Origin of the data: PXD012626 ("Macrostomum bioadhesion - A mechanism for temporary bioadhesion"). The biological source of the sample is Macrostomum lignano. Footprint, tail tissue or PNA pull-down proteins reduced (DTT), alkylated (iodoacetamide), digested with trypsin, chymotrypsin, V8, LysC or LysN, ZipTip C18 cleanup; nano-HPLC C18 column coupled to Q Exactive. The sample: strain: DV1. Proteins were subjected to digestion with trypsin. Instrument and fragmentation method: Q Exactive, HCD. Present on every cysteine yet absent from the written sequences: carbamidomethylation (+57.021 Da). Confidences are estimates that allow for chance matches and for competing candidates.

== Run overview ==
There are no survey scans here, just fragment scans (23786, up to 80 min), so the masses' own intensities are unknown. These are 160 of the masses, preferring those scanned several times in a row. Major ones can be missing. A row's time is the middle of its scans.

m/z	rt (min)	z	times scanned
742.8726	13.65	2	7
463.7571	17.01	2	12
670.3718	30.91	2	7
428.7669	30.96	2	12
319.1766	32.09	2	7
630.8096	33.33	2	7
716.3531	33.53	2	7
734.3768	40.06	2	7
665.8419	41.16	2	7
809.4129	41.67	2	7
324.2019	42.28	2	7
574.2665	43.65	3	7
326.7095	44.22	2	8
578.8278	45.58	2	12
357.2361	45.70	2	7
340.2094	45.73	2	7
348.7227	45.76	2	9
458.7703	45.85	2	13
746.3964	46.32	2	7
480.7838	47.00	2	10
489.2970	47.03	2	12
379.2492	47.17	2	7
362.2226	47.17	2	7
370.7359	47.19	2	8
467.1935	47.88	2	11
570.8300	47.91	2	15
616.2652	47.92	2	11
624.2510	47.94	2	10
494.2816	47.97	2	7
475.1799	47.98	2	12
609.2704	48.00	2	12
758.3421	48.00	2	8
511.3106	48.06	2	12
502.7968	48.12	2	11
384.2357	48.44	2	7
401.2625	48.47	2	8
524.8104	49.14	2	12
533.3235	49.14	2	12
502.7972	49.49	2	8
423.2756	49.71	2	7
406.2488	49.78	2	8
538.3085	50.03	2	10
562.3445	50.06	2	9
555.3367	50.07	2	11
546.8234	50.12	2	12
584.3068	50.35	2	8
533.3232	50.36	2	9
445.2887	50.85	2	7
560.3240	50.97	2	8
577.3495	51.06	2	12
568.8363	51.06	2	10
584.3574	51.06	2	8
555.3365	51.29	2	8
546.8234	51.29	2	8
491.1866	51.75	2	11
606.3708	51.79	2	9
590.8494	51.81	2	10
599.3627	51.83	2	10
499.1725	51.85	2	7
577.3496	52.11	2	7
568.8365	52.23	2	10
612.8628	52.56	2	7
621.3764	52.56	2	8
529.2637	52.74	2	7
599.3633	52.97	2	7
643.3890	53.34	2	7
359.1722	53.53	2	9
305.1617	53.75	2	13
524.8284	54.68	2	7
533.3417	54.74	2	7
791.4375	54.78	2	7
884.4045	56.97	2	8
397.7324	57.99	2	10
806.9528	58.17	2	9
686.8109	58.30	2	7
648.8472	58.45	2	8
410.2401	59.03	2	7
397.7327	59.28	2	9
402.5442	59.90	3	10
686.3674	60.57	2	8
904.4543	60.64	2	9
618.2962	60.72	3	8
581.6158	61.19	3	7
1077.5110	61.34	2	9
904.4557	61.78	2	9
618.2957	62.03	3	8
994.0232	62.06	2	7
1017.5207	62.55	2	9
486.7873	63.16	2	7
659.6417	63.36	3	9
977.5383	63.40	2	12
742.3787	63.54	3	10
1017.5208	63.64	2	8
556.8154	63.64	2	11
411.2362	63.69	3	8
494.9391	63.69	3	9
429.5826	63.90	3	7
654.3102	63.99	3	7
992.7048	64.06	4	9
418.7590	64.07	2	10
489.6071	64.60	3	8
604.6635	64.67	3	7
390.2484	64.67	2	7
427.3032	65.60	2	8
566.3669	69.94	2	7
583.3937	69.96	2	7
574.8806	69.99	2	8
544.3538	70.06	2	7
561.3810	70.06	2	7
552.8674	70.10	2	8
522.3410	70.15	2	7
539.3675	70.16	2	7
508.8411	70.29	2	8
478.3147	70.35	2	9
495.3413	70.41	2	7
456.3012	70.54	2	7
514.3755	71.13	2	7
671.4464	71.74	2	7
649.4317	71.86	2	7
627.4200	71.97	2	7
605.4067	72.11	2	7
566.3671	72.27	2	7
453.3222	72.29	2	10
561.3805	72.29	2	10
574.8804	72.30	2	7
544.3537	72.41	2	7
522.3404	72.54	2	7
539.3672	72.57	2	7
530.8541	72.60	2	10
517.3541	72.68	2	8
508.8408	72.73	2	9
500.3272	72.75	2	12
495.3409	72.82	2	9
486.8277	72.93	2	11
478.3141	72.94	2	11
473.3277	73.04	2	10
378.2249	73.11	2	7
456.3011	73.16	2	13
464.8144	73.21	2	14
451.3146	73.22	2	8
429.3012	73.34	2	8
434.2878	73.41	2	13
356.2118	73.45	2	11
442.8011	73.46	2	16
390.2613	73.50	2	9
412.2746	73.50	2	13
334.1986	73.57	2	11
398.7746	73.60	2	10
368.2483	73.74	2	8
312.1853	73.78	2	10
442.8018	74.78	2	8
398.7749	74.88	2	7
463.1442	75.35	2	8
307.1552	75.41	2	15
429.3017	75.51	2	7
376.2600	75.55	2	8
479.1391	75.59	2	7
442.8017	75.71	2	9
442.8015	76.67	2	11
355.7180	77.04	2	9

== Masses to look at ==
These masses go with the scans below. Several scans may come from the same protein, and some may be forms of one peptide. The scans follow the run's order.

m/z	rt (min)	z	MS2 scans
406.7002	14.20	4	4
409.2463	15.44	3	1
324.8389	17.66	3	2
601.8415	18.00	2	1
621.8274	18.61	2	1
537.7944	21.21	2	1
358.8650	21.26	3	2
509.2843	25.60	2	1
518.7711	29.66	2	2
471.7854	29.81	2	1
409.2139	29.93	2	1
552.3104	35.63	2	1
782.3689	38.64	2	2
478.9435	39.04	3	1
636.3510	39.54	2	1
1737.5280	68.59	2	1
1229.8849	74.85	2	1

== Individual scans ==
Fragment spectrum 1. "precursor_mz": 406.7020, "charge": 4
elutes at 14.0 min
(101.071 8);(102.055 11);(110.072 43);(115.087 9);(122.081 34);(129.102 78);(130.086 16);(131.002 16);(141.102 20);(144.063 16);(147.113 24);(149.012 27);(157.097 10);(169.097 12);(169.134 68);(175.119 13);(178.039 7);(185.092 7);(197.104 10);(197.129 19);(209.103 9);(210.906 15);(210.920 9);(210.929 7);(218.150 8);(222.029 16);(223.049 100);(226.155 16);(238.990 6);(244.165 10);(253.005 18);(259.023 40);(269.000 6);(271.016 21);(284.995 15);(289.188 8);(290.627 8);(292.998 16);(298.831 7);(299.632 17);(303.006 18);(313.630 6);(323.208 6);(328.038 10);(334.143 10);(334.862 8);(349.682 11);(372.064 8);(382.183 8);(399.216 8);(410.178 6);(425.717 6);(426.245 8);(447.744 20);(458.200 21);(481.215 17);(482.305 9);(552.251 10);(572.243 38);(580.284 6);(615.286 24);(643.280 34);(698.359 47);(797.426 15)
Assignments: 129.102 -> y1-H2O, 698.359 -> y7, 110.072 -> imm H, 572.243 -> b5, 643.280 -> b6, 615.286 -> a6, 147.113 -> y1, 458.200 -> b4, 447.744 -> y9++, 130.086 -> y1-NH3, 797.426 -> y8, 102.055 -> imm E, 349.682 -> y7++, 197.104 -> b2-NH3, 218.150 -> y2, 399.216 -> y8++, 289.188 -> y3, 101.071 -> imm Q, 426.245 -> y4, 298.831 -> y9+++, 313.630 -> b6-NH3++, 410.178 -> int. GSQH
Candidates:
1. GREDNASPVGSQHAAK | 99%
Source protein: Protein RER1 (A0A1I8HHH0)

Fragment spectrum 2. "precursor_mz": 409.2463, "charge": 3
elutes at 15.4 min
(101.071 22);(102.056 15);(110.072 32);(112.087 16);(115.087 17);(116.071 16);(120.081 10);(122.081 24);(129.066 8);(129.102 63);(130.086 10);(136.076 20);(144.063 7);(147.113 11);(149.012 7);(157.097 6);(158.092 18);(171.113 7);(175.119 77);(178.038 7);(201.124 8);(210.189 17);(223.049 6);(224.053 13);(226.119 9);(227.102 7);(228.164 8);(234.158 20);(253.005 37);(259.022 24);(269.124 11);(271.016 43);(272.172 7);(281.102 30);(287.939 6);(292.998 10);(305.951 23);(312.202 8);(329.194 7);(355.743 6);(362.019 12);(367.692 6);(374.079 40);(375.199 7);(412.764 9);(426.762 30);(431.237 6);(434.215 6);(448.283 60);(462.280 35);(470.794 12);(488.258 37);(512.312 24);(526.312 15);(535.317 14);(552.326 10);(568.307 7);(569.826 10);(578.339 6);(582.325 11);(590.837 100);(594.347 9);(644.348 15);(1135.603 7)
Assignments: 175.119 -> y1, 462.280 -> b7++, 101.071 -> imm Q, 158.092 -> y1-NH3, 112.087 -> imm R-NH3, 526.312 -> b4, 535.317 -> y8++, 431.237 -> y3
Candidates:
1. RLQQLRQQR | 70%
Source protein: Down syndrome cell adhesion molecule-like protein Dscam2 (BOX15_Mlig015194g3, A0A267DKZ5), if the peptide is right

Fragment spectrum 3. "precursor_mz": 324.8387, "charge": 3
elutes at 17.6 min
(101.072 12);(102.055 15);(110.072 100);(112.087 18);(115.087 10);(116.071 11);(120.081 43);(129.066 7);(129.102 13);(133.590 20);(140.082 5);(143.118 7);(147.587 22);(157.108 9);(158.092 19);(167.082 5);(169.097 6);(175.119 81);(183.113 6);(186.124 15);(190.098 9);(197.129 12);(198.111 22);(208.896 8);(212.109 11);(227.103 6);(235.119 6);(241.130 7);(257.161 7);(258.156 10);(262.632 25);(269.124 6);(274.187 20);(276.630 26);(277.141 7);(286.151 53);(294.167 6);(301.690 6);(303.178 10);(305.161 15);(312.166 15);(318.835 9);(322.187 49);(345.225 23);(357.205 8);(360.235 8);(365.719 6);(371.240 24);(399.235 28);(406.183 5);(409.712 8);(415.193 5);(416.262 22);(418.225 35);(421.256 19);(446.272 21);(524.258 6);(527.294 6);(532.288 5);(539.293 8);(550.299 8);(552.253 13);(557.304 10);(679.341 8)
Assignments: 110.072 -> imm H, 175.119 -> y1, 286.151 -> int. RE, 322.187 -> y2, 120.081 -> imm F, 418.225 -> y6++, 276.630 -> b4++, 147.587 -> b2++, 158.092 -> y1-NH3, 421.256 -> y3, 112.087 -> imm R-NH3, 305.161 -> y2-NH3, 102.055 -> imm E, 552.253 -> b4, 212.109 -> b3++, 258.156 -> int. RE-CO, 157.108 -> y1-H2O, 318.835 -> precursor-H2O+++, 679.341 -> y5, 409.712 -> y6-NH3++, 550.299 -> y4, 277.141 -> b2-NH3, 294.167 -> b2, 524.258 -> a4, 415.193 -> int. REE, 532.288 -> y4-H2O, 406.183 -> b3-NH3
Candidates:
1. HREEVFR | 99%
Source protein: GOLD domain-containing protein (A0A1I8I6E7)

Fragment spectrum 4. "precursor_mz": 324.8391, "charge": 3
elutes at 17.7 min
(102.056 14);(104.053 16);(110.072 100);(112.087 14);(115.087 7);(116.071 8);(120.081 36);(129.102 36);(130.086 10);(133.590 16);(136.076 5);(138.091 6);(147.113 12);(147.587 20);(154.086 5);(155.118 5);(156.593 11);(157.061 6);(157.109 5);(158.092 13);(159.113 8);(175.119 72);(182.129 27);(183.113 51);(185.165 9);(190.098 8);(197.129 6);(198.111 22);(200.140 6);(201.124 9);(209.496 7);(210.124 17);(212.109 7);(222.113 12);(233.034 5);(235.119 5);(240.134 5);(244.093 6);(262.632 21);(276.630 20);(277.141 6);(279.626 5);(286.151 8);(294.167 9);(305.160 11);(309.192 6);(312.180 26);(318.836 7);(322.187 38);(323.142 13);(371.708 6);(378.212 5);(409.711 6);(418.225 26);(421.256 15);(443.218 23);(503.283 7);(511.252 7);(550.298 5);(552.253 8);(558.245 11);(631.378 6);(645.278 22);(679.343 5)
Same precursor as scan 3 and at about the same time. Recurring here: that scan's b4, b4++, y1, y2, y3, y4, y5 and y6++.
Assignments: 110.072 -> imm H, 175.119 -> y1, 322.187 -> y2, 120.081 -> imm F, 418.225 -> y6++, 276.630 -> b4++, 147.587 -> b2++, 421.256 -> y3, 102.056 -> imm E, 112.087 -> imm R-NH3, 158.092 -> y1-NH3, 305.160 -> y2-NH3, 294.167 -> b2, 286.151 -> int. RE, 552.253 -> b4, 212.109 -> b3++, 318.836 -> precursor-H2O+++, 277.141 -> b2-NH3, 409.711 -> y6-NH3++, 679.343 -> y5, 550.298 -> y4, 157.109 -> y1-H2O
Candidates:
1. HREEVFR | 99%
Source protein: GOLD domain-containing protein (A0A1I8I6E7)

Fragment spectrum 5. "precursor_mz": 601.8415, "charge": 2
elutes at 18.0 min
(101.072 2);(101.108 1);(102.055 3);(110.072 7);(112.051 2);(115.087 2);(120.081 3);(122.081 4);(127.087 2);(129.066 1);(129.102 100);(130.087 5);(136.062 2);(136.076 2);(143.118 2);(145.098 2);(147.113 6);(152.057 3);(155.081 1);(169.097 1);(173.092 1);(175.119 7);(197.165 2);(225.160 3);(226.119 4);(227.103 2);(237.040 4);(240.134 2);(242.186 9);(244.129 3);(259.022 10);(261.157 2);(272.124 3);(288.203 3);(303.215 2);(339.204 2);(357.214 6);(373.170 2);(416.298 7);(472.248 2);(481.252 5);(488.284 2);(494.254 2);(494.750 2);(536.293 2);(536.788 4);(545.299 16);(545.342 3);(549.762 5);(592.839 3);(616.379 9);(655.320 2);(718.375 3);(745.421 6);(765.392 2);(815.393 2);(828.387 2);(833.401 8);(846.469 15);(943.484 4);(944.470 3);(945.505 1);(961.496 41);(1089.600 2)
Assignments: 129.102 -> y1-H2O, 961.496 -> y8, 545.299 -> y9++, 846.469 -> y7, 616.379 -> y5, 242.186 -> b2, 416.298 -> y3, 745.421 -> y6, 147.113 -> y1, 357.214 -> b3, 130.087 -> y1-NH3, 481.252 -> y8++, 943.484 -> y8-H2O, 536.788 -> y9-NH3++, 244.129 -> int. KD, 944.470 -> y8-NH3, 592.839 -> precursor-H2O++, 225.160 -> b2-NH3, 102.055 -> imm E, 545.342 -> y4, 536.293 -> y9-H2O++, 472.248 -> y8-H2O++, 339.204 -> b3-H2O, 303.215 -> y2, 1089.600 -> y9, 101.108 -> imm K
Candidates:
1. LKDTEAELRK | 99%
Source protein: Endoplasmic reticulum transmembrane protein (BOX15_Mlig023493g1, A0A267E7D0)

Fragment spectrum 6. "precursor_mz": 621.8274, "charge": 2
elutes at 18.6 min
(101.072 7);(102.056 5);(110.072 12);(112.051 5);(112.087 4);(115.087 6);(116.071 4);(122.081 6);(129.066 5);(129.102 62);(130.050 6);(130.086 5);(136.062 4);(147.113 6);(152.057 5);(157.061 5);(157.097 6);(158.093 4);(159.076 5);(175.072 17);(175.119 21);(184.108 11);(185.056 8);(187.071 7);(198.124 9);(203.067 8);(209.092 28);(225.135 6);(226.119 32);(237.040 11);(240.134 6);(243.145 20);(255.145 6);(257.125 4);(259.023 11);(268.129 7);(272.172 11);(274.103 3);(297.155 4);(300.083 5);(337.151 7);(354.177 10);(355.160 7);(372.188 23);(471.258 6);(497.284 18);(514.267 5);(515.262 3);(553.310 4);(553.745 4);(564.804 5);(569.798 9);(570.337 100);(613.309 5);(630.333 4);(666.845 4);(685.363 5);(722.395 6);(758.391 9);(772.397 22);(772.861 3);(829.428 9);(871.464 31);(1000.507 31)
Assignments: 570.337 -> y5, 226.119 -> b2-NH3, 871.464 -> y8, 1000.507 -> y9, 372.188 -> b3, 772.397 -> y7, 175.119 -> y1, 243.145 -> b2, 175.072 -> int. SD-CO, 354.177 -> b3-H2O, 203.067 -> int. SD, 185.056 -> int. SD-H2O, 355.160 -> b3-NH3, 101.072 -> imm Q, 225.135 -> b2-H2O, 471.258 -> b4, 685.363 -> y6, 102.056 -> imm E, 613.309 -> precursor-NH3++, 564.804 -> y10++, 158.093 -> y1-NH3, 553.310 -> y5-NH3, 297.155 -> int. PAQ, 112.087 -> imm R-NH3
Candidates:
1. NKEVSDPAQVR | 99%
Source protein: Complex 1 LYR protein domain-containing protein (BOX15_Mlig017726g2, A0A267H595)

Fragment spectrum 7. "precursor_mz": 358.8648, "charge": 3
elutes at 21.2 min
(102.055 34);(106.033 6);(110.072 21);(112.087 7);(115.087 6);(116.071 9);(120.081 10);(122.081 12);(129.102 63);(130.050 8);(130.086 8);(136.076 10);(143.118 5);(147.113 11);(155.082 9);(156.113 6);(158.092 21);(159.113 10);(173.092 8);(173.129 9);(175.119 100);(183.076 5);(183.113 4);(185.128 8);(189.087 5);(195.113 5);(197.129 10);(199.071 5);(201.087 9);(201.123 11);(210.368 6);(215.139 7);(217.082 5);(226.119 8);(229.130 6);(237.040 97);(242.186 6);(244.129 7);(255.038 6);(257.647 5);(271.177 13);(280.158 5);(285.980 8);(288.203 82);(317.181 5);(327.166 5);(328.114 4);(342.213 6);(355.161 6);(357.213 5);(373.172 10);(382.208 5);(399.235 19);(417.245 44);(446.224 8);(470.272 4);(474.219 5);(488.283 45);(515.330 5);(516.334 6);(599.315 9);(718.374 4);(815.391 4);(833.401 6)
Compared with scan 5, this peptide measures about 128.10 Da lighter. Recurring here: that scan's b2 and b3. Shifted by that mass: that scan's y2 to 175.119 (y1 here), y3 to 288.203 (y2 here), y4 to 417.245 (y3 here), y5 to 488.283 (y4 here), y7 to 718.374 (y6 here).
Assignments: 175.119 -> y1, 288.203 -> y2, 488.283 -> y4, 417.245 -> y3, 102.055 -> imm E, 158.092 -> y1-NH3, 399.235 -> y3-H2O, 271.177 -> y2-NH3, 599.315 -> y5-H2O, 201.087 -> int. EA, 173.092 -> int. EA-CO, 112.087 -> imm R-NH3, 244.129 -> int. KD, 242.186 -> b2, 833.401 -> y7, 357.213 -> b3, 199.071 -> int. DT-H2O, 474.219 -> int. KDTE, 183.076 -> int. EA-H2O, 217.082 -> int. DT, 189.087 -> int. DT-CO, 718.374 -> y6, 815.391 -> y7-H2O, 470.272 -> y4-H2O
Candidates:
1. LKDTEAELR | 99%
Source protein: Endoplasmic reticulum transmembrane protein (BOX15_Mlig023493g1, A0A267E7D0)

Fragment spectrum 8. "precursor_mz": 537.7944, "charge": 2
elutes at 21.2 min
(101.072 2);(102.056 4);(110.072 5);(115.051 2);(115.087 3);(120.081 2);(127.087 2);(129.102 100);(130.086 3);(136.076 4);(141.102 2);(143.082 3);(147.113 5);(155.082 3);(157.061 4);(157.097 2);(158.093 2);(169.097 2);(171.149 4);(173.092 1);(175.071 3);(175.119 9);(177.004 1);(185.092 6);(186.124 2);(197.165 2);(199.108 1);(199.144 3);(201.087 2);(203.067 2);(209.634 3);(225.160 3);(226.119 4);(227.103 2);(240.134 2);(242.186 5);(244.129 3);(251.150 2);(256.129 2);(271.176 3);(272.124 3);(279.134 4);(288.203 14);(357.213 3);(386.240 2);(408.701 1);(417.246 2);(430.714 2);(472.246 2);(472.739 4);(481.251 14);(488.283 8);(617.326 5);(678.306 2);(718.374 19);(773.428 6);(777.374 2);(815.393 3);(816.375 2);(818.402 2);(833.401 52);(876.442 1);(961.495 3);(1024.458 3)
Same neutral mass as scan 7, in a different charge state and at about the same time. Shared peaks include that scan's b2, b3, y1, y2, y3, y4, y6 and y7.
Assignments: 833.401 -> y7, 718.374 -> y6, 288.203 -> y2, 481.251 -> y8++, 175.119 -> y1, 488.283 -> y4, 617.326 -> y5, 242.186 -> b2, 102.056 -> imm E, 472.739 -> y8-NH3++, 357.213 -> b3, 815.393 -> y7-H2O, 961.495 -> y8, 244.129 -> int. KD, 271.176 -> y2-NH3, 225.160 -> b2-NH3, 472.246 -> y8-H2O++, 816.375 -> y7-NH3, 201.087 -> int. EA, 158.093 -> y1-NH3, 417.246 -> y3, 173.092 -> int. EA-CO
Candidates:
1. LKDTEAELR | 99%
Source protein: Endoplasmic reticulum transmembrane protein (BOX15_Mlig023493g1, A0A267E7D0)

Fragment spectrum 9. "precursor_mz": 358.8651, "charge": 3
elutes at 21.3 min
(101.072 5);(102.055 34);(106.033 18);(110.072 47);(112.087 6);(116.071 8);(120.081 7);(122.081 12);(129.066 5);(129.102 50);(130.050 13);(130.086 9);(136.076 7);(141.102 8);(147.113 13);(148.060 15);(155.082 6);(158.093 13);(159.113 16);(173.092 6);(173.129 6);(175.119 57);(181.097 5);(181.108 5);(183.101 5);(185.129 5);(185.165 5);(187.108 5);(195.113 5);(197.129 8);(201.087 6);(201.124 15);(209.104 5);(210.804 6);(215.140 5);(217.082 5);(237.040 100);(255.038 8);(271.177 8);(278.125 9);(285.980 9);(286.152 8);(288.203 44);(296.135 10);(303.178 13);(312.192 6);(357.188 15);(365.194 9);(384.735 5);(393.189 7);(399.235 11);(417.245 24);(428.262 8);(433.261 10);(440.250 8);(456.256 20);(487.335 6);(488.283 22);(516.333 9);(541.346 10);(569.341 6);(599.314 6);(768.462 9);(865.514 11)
The same neutral mass as scan 8, in a different charge state and at about the same time. Recurring here: scan 8's y1, y2, y3 and y4.
Assignments: 175.119 -> y1, 288.203 -> y2, 102.055 -> imm E, 417.245 -> y3, 488.283 -> y4, 158.093 -> y1-NH3, 399.235 -> y3-H2O, 440.250 -> b4-H2O, 271.177 -> y2-NH3, 112.087 -> imm R-NH3, 599.314 -> y5-H2O
Candidates:
1. LKDTEAELR | 98%
Source protein: Endoplasmic reticulum transmembrane protein (BOX15_Mlig023493g1, A0A267E7D0)

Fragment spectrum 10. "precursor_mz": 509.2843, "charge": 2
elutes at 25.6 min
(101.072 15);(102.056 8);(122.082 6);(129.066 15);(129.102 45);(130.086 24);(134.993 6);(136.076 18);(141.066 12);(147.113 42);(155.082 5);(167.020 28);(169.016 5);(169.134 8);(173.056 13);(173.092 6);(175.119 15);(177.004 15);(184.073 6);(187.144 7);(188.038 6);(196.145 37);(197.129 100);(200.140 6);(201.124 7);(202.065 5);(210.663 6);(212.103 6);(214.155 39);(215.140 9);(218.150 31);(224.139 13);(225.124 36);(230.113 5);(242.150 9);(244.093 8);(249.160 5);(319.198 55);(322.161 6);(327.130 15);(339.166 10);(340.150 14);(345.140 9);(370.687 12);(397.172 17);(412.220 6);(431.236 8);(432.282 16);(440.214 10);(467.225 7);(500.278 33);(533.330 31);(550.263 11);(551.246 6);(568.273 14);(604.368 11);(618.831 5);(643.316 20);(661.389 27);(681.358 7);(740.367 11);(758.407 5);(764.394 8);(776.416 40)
Assignments: 197.129 -> int. TI-H2O, 319.198 -> y3, 129.102 -> y1-H2O, 147.113 -> y1, 776.416 -> y8, 214.155 -> a2, 225.124 -> b2-NH3, 500.278 -> precursor-H2O++, 218.150 -> y2, 533.330 -> y5, 661.389 -> y7, 130.086 -> y1-NH3, 397.172 -> b4-NH3, 432.282 -> y4, 129.066 -> int. GA, 101.072 -> a1, 340.150 -> b3-NH3, 568.273 -> b6-H2O, 224.139 -> b2-H2O, 173.056 -> int. DG, 604.368 -> y6, 339.166 -> b3-H2O, 345.140 -> int. DGAT, 242.150 -> b2, 215.140 -> int. TI, 244.093 -> int. DGA, 467.225 -> b5-H2O, 681.358 -> b7-H2O, 187.144 -> int. TI-CO, 201.124 -> y2-NH3, 212.103 -> int. GAT-H2O, 200.140 -> y2-H2O, 173.092 -> int. AT, 758.407 -> y8-H2O, 155.082 -> int. AT-H2O, 230.113 -> int. GAT
Candidates:
1. QLDGATITAK | 99%
Source protein: Endoplasmic reticulum transmembrane protein (BOX15_Mlig023493g1, A0A267E7D0)

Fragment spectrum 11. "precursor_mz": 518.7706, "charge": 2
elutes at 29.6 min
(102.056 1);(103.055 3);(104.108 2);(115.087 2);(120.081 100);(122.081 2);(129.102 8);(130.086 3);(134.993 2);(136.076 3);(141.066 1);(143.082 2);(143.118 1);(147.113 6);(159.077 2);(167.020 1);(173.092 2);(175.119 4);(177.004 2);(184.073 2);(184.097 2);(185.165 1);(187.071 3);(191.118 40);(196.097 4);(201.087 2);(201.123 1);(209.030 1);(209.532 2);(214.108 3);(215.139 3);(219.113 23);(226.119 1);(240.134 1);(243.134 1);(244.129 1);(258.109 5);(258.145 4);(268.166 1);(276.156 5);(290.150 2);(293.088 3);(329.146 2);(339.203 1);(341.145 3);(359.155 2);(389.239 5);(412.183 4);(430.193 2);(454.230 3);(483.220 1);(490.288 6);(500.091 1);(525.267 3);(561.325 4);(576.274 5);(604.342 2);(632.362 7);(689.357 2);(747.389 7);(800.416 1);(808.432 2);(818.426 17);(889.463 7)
Assignments: 120.081 -> imm F, 191.118 -> a2, 219.113 -> b2, 818.426 -> y8, 129.102 -> y1-H2O, 632.362 -> y6, 889.463 -> y9, 747.389 -> y7, 490.288 -> y4, 147.113 -> y1, 389.239 -> y3, 258.109 -> int. AAD, 276.156 -> y2, 561.325 -> y5, 258.145 -> y2-H2O, 187.071 -> int. AD, 130.086 -> y1-NH3, 215.139 -> int. TL, 329.146 -> int. AADA, 115.087 -> int. AA-CO, 143.082 -> int. AA, 159.077 -> int. AD-CO, 173.092 -> int. AT, 359.155 -> int. DAAT, 290.150 -> b3, 243.134 -> int. LE, 244.129 -> int. AAT, 102.056 -> imm E, 226.119 -> int. AAT-H2O, 800.416 -> y8-H2O
Candidates:
1. FAADAATLEK | 99%
Source protein: Transaldolase (A0A1I8HFP3)

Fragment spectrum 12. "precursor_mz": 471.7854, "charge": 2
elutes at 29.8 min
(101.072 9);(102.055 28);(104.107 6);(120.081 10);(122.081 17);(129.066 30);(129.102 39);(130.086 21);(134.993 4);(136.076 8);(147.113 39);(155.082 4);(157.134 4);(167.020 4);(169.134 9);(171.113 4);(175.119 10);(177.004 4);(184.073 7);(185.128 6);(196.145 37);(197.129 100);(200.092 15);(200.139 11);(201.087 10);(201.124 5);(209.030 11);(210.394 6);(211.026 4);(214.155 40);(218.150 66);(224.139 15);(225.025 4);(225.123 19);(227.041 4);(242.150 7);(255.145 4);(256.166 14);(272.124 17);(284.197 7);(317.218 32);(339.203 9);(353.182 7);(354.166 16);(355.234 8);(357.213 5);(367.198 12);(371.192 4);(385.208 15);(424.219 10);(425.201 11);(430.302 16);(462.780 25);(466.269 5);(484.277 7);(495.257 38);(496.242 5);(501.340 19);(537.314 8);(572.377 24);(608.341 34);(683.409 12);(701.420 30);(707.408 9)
Assignments: 218.150 -> y2, 214.155 -> a2, 129.102 -> y1-H2O, 147.113 -> y1, 495.257 -> b5-H2O, 608.341 -> b6-H2O, 317.218 -> y3, 701.420 -> y7, 102.055 -> imm E, 462.780 -> precursor-H2O++, 572.377 -> y6, 130.086 -> y1-NH3, 501.340 -> y5, 225.123 -> b2-NH3, 272.124 -> int. EAA, 430.302 -> y4, 354.166 -> b3-NH3, 385.208 -> int. IEAA, 224.139 -> b2-H2O, 256.166 -> int. AAL, 683.409 -> y7-H2O, 200.139 -> y2-H2O, 425.201 -> b4-NH3, 201.087 -> int. EA, 424.219 -> b4-H2O, 707.408 -> b7-H2O, 101.072 -> a1, 355.234 -> int. AALV, 353.182 -> b3-H2O, 242.150 -> b2, 284.197 -> int. ALV, 185.128 -> int. AL, 496.242 -> b5-NH3, 201.124 -> y2-NH3, 157.134 -> int. AL-CO, 171.113 -> int. VA, 371.192 -> b3
Candidates:
1. QIEAALVAK | 99%
Source protein: Transaldolase (A0A1I8HFP3)

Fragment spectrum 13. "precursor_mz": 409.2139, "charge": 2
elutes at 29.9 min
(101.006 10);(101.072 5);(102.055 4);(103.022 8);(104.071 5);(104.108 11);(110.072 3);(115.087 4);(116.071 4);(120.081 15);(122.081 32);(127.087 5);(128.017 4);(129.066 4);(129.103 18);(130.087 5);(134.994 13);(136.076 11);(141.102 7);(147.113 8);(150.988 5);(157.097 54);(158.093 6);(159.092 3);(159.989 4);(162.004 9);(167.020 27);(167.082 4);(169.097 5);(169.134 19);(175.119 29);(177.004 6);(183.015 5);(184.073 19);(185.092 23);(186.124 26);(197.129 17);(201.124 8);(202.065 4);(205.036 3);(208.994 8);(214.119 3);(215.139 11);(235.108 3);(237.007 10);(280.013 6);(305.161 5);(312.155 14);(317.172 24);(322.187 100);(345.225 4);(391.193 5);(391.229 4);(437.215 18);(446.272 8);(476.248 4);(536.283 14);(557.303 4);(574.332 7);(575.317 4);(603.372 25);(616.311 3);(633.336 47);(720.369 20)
Assignments: none
Candidates: none found

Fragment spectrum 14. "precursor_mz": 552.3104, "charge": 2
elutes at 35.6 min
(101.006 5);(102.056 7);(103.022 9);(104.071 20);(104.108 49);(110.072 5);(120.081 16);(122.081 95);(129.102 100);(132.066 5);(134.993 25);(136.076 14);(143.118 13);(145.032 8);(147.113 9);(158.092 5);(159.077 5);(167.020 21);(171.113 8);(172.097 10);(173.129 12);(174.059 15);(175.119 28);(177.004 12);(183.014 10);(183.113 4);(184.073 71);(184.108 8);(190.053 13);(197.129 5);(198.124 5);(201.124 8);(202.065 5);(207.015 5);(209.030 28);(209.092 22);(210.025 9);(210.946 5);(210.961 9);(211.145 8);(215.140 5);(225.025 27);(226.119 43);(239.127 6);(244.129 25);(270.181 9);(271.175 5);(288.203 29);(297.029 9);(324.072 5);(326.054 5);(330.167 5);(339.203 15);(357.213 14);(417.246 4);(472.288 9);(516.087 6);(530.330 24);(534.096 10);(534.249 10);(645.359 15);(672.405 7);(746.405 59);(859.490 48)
Assignments: 746.405 -> y6, 859.490 -> y7, 226.119 -> b2-H2O, 288.203 -> y2, 175.119 -> y1, 244.129 -> b2, 530.330 -> y4, 339.203 -> b3-H2O, 645.359 -> y5, 357.213 -> b3, 102.056 -> imm E, 158.092 -> y1-NH3, 330.167 -> int. LTD, 271.175 -> y2-NH3, 417.246 -> y3
Candidates:
1. DKLTDLELR selected as M+1 | 99%
Source protein: GOLD domain-containing protein (A0A1I8I6E7)

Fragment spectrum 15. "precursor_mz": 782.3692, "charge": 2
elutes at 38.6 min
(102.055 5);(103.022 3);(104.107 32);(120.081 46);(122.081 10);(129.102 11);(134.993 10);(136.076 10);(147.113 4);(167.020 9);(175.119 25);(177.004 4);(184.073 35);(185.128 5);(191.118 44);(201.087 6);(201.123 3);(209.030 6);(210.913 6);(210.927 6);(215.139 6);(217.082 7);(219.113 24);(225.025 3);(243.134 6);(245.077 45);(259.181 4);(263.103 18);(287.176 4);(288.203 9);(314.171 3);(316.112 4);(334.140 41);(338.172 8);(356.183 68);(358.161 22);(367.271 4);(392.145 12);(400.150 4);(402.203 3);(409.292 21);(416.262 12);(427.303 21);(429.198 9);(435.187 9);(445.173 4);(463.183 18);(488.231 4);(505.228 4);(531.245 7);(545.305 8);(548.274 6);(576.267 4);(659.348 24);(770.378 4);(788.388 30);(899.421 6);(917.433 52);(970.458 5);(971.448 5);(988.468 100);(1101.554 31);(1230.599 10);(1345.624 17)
Assignments: 988.468 -> y8, 917.433 -> y7, 120.081 -> imm F, 245.077 -> int. DE, 191.118 -> a2, 334.140 -> b3, 1101.554 -> y9, 788.388 -> y6, 175.119 -> y1, 219.113 -> b2, 659.348 -> y5, 358.161 -> int. DEL, 463.183 -> b4, 263.103 -> int. FD, 1345.624 -> y11, 392.145 -> int. FDE, 416.262 -> y3, 1230.599 -> y10, 429.198 -> int. DELA, 288.203 -> y2, 435.187 -> a4, 545.305 -> y4, 217.082 -> int. DE-CO, 243.134 -> int. EL, 215.139 -> int. EL-CO, 899.421 -> y7-H2O, 201.087 -> int. AE, 548.274 -> a5, 185.128 -> int. LA, 971.448 -> y8-NH3, 102.055 -> imm E, 970.458 -> y8-H2O, 576.267 -> b5, 445.173 -> b4-H2O, 505.228 -> int. FDEL, 770.378 -> y6-H2O, 314.171 -> int. ELA
Candidates:
1. AFDELAEENEQLR | 99%
Source protein: Endoplasmic reticulum transmembrane protein (BOX15_Mlig023493g1, A0A267E7D0)

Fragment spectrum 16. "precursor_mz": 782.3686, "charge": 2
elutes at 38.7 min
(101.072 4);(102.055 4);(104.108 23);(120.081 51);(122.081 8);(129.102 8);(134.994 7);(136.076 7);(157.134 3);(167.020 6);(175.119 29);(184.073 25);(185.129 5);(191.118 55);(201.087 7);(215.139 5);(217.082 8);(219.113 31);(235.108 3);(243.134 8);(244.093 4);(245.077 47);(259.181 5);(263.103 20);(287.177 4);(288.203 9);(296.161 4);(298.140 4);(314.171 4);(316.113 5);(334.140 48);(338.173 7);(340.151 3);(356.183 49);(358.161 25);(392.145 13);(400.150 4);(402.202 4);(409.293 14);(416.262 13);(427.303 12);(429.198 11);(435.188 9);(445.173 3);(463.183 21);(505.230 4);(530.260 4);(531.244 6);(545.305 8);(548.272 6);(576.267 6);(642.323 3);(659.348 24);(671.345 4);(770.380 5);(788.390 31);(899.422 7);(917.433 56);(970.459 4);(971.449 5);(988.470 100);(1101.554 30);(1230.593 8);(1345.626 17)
Same precursor as scan 15 and at about the same time. Recurring here: scan 15's y4, y5, y6, y7, y8, y9, y10 and y11.
Assignments: 988.470 -> y8, 917.433 -> y7, 191.118 -> a2, 120.081 -> imm F, 334.140 -> b3, 245.077 -> int. DE, 788.390 -> y6, 219.113 -> b2, 1101.554 -> y9, 175.119 -> y1, 358.161 -> int. DEL, 659.348 -> y5, 463.183 -> b4, 263.103 -> int. FD, 1345.626 -> y11, 416.262 -> y3, 392.145 -> int. FDE, 429.198 -> int. DELA, 435.188 -> a4, 288.203 -> y2, 1230.593 -> y10, 243.134 -> int. EL, 545.305 -> y4, 217.082 -> int. DE-CO, 201.087 -> int. AE, 899.422 -> y7-H2O, 548.272 -> a5, 576.267 -> b5, 215.139 -> int. EL-CO, 185.129 -> int. LA, 770.380 -> y6-H2O, 971.449 -> y8-NH3, 102.055 -> imm E, 314.171 -> int. ELA, 505.230 -> int. FDEL, 296.161 -> int. ELA-H2O, 244.093 -> int. EN, 970.459 -> y8-H2O, 101.072 -> imm Q, 445.173 -> b4-H2O, 235.108 -> int. FD-CO, 157.134 -> int. LA-CO, 340.151 -> int. DEL-H2O, 642.323 -> y5-NH3
Candidates:
1. AFDELAEENEQLR | 99%
Source protein: Endoplasmic reticulum transmembrane protein (BOX15_Mlig023493g1, A0A267E7D0)

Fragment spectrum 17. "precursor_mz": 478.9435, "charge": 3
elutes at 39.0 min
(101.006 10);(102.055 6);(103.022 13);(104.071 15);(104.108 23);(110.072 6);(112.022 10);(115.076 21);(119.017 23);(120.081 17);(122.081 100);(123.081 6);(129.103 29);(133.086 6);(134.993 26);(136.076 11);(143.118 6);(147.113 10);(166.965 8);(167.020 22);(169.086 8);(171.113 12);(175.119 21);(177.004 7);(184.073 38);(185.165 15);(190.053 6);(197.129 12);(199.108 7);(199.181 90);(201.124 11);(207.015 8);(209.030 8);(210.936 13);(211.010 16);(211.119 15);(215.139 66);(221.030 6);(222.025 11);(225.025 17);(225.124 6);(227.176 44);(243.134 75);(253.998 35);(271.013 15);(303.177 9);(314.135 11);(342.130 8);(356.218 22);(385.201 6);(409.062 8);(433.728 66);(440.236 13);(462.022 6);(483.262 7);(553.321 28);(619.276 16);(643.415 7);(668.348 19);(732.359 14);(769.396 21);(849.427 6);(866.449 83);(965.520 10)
Assignments: none
Candidates: no peptide assigned
Several fragments fit a peptide of similar m/z: ILEIVPTDIHQR [z=3] - 175.119 -> y1, 227.176 -> b2, 303.177 -> y2, 356.218 -> b3, 440.236 -> y3, 553.321 -> y4, 668.348 -> y5, 769.396 -> y6, 866.449 -> y7, 965.520 -> y8

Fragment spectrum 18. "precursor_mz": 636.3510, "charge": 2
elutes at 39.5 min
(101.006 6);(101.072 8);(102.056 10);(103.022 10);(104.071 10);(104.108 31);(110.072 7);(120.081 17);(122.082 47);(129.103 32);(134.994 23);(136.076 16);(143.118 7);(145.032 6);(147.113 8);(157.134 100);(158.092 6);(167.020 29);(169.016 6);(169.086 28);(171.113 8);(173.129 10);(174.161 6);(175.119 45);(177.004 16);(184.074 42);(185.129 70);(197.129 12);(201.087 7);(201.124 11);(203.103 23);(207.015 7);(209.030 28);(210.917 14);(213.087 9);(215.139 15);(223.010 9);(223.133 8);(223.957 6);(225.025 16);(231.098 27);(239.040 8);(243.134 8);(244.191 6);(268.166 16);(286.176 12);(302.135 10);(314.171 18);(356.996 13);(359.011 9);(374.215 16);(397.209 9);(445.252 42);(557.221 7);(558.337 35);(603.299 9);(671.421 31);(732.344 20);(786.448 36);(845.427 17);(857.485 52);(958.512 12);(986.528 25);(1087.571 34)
Assignments: 157.134 -> a2, 185.129 -> b2, 857.485 -> y8, 175.119 -> y1, 445.252 -> y4, 786.448 -> y7, 558.337 -> y5, 1087.571 -> y10, 671.421 -> y6, 231.098 -> int. TE, 986.528 -> y9, 203.103 -> int. TE-CO, 374.215 -> y3, 268.166 -> b3-H2O, 215.139 -> int. LT, 286.176 -> b3, 197.129 -> int. LT-H2O, 102.056 -> imm E, 302.135 -> int. TEA, 213.087 -> int. TE-H2O, 397.209 -> b4-H2O, 101.072 -> imm Q, 201.087 -> int. EA, 158.092 -> y1-NH3
Candidates:
1. ALTEADLLAAQR | 99%
Source protein: Endoplasmic reticulum transmembrane protein (BOX15_Mlig023493g1, A0A267E7D0)

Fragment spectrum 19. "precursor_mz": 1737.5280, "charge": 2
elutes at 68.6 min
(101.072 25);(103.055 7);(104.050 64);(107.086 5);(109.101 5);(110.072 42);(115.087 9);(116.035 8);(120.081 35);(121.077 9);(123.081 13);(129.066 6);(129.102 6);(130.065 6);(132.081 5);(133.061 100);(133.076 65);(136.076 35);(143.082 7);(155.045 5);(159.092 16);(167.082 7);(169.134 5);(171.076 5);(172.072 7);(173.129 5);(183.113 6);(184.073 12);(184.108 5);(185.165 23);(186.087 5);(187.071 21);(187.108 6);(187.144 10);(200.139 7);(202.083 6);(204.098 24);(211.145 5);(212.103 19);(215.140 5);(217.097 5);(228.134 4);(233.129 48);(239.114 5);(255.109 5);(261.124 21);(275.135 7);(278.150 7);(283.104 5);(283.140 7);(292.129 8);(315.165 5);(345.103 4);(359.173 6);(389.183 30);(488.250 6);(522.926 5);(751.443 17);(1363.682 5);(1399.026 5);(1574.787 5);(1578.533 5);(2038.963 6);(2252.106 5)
Assignments: none
Candidates: unassigned

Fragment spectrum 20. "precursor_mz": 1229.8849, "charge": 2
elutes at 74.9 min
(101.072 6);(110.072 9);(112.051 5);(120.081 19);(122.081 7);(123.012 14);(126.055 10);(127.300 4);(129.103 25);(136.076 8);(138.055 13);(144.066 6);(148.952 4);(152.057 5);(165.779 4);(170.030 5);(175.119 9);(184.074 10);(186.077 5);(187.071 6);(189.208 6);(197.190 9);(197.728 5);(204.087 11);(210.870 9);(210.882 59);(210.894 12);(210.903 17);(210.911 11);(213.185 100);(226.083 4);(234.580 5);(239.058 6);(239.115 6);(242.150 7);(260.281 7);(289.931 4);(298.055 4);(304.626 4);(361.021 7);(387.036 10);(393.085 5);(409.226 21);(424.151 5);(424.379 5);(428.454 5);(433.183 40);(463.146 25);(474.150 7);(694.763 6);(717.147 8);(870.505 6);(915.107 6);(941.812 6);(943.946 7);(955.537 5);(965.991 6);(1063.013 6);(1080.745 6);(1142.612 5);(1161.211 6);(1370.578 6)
Assignments: none
Candidates: no reliable match

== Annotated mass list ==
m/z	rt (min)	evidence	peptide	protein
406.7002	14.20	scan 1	GREDNASPVGSQHAAK	Protein RER1 (A0A1I8HHH0)
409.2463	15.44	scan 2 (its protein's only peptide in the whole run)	RLQQLRQQR (uncertain)	Down syndrome cell adhesion molecule-like protein Dscam2 (A0A267DKZ5), if the peptide is right (rests on one peptide)
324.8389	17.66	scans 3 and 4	HREEVFR	GOLD domain-containing protein (A0A1I8I6E7)
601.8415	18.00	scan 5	LKDTEAELRK	Endoplasmic reticulum transmembrane protein (A0A267E7D0)
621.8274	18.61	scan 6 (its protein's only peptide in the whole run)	NKEVSDPAQVR	Complex 1 LYR protein domain-containing protein (A0A267H595) (rests on one peptide)
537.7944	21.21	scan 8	LKDTEAELR	Endoplasmic reticulum transmembrane protein (A0A267E7D0)
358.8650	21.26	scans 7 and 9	LKDTEAELR	Endoplasmic reticulum transmembrane protein (A0A267E7D0)
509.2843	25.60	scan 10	QLDGATITAK	Endoplasmic reticulum transmembrane protein (A0A267E7D0)
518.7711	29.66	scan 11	FAADAATLEK	Transaldolase (A0A1I8HFP3)
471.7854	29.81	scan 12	QIEAALVAK	Transaldolase (A0A1I8HFP3)
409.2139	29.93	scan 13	no label	-
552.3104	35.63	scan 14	DKLTDLELR selected as M+1	GOLD domain-containing protein (A0A1I8I6E7)
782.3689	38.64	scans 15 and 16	AFDELAEENEQLR	Endoplasmic reticulum transmembrane protein (A0A267E7D0)
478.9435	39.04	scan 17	no label	-
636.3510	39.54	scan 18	ALTEADLLAAQR	Endoplasmic reticulum transmembrane protein (A0A267E7D0)
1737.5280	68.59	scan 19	no label	-
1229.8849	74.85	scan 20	no label	-

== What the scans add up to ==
- Scans 3, 4 and 14: 2 peptides of GOLD domain-containing protein (A0A1I8I6E7). These scans cover residues 125-133 and 196-202 of its 244 residues.
- Scans 5, 7, 8, 9, 10, 15, 16 and 18: 5 peptides of Endoplasmic reticulum transmembrane protein (BOX15_Mlig023493g1, A0A267E7D0). These scans cover residues 127-148, 186-195 and 213-225 of its 242 residues.
- Scans 11 and 12: 2 peptides of Transaldolase (A0A1I8HFP3). These scans cover residues 296-314 of its 317 residues.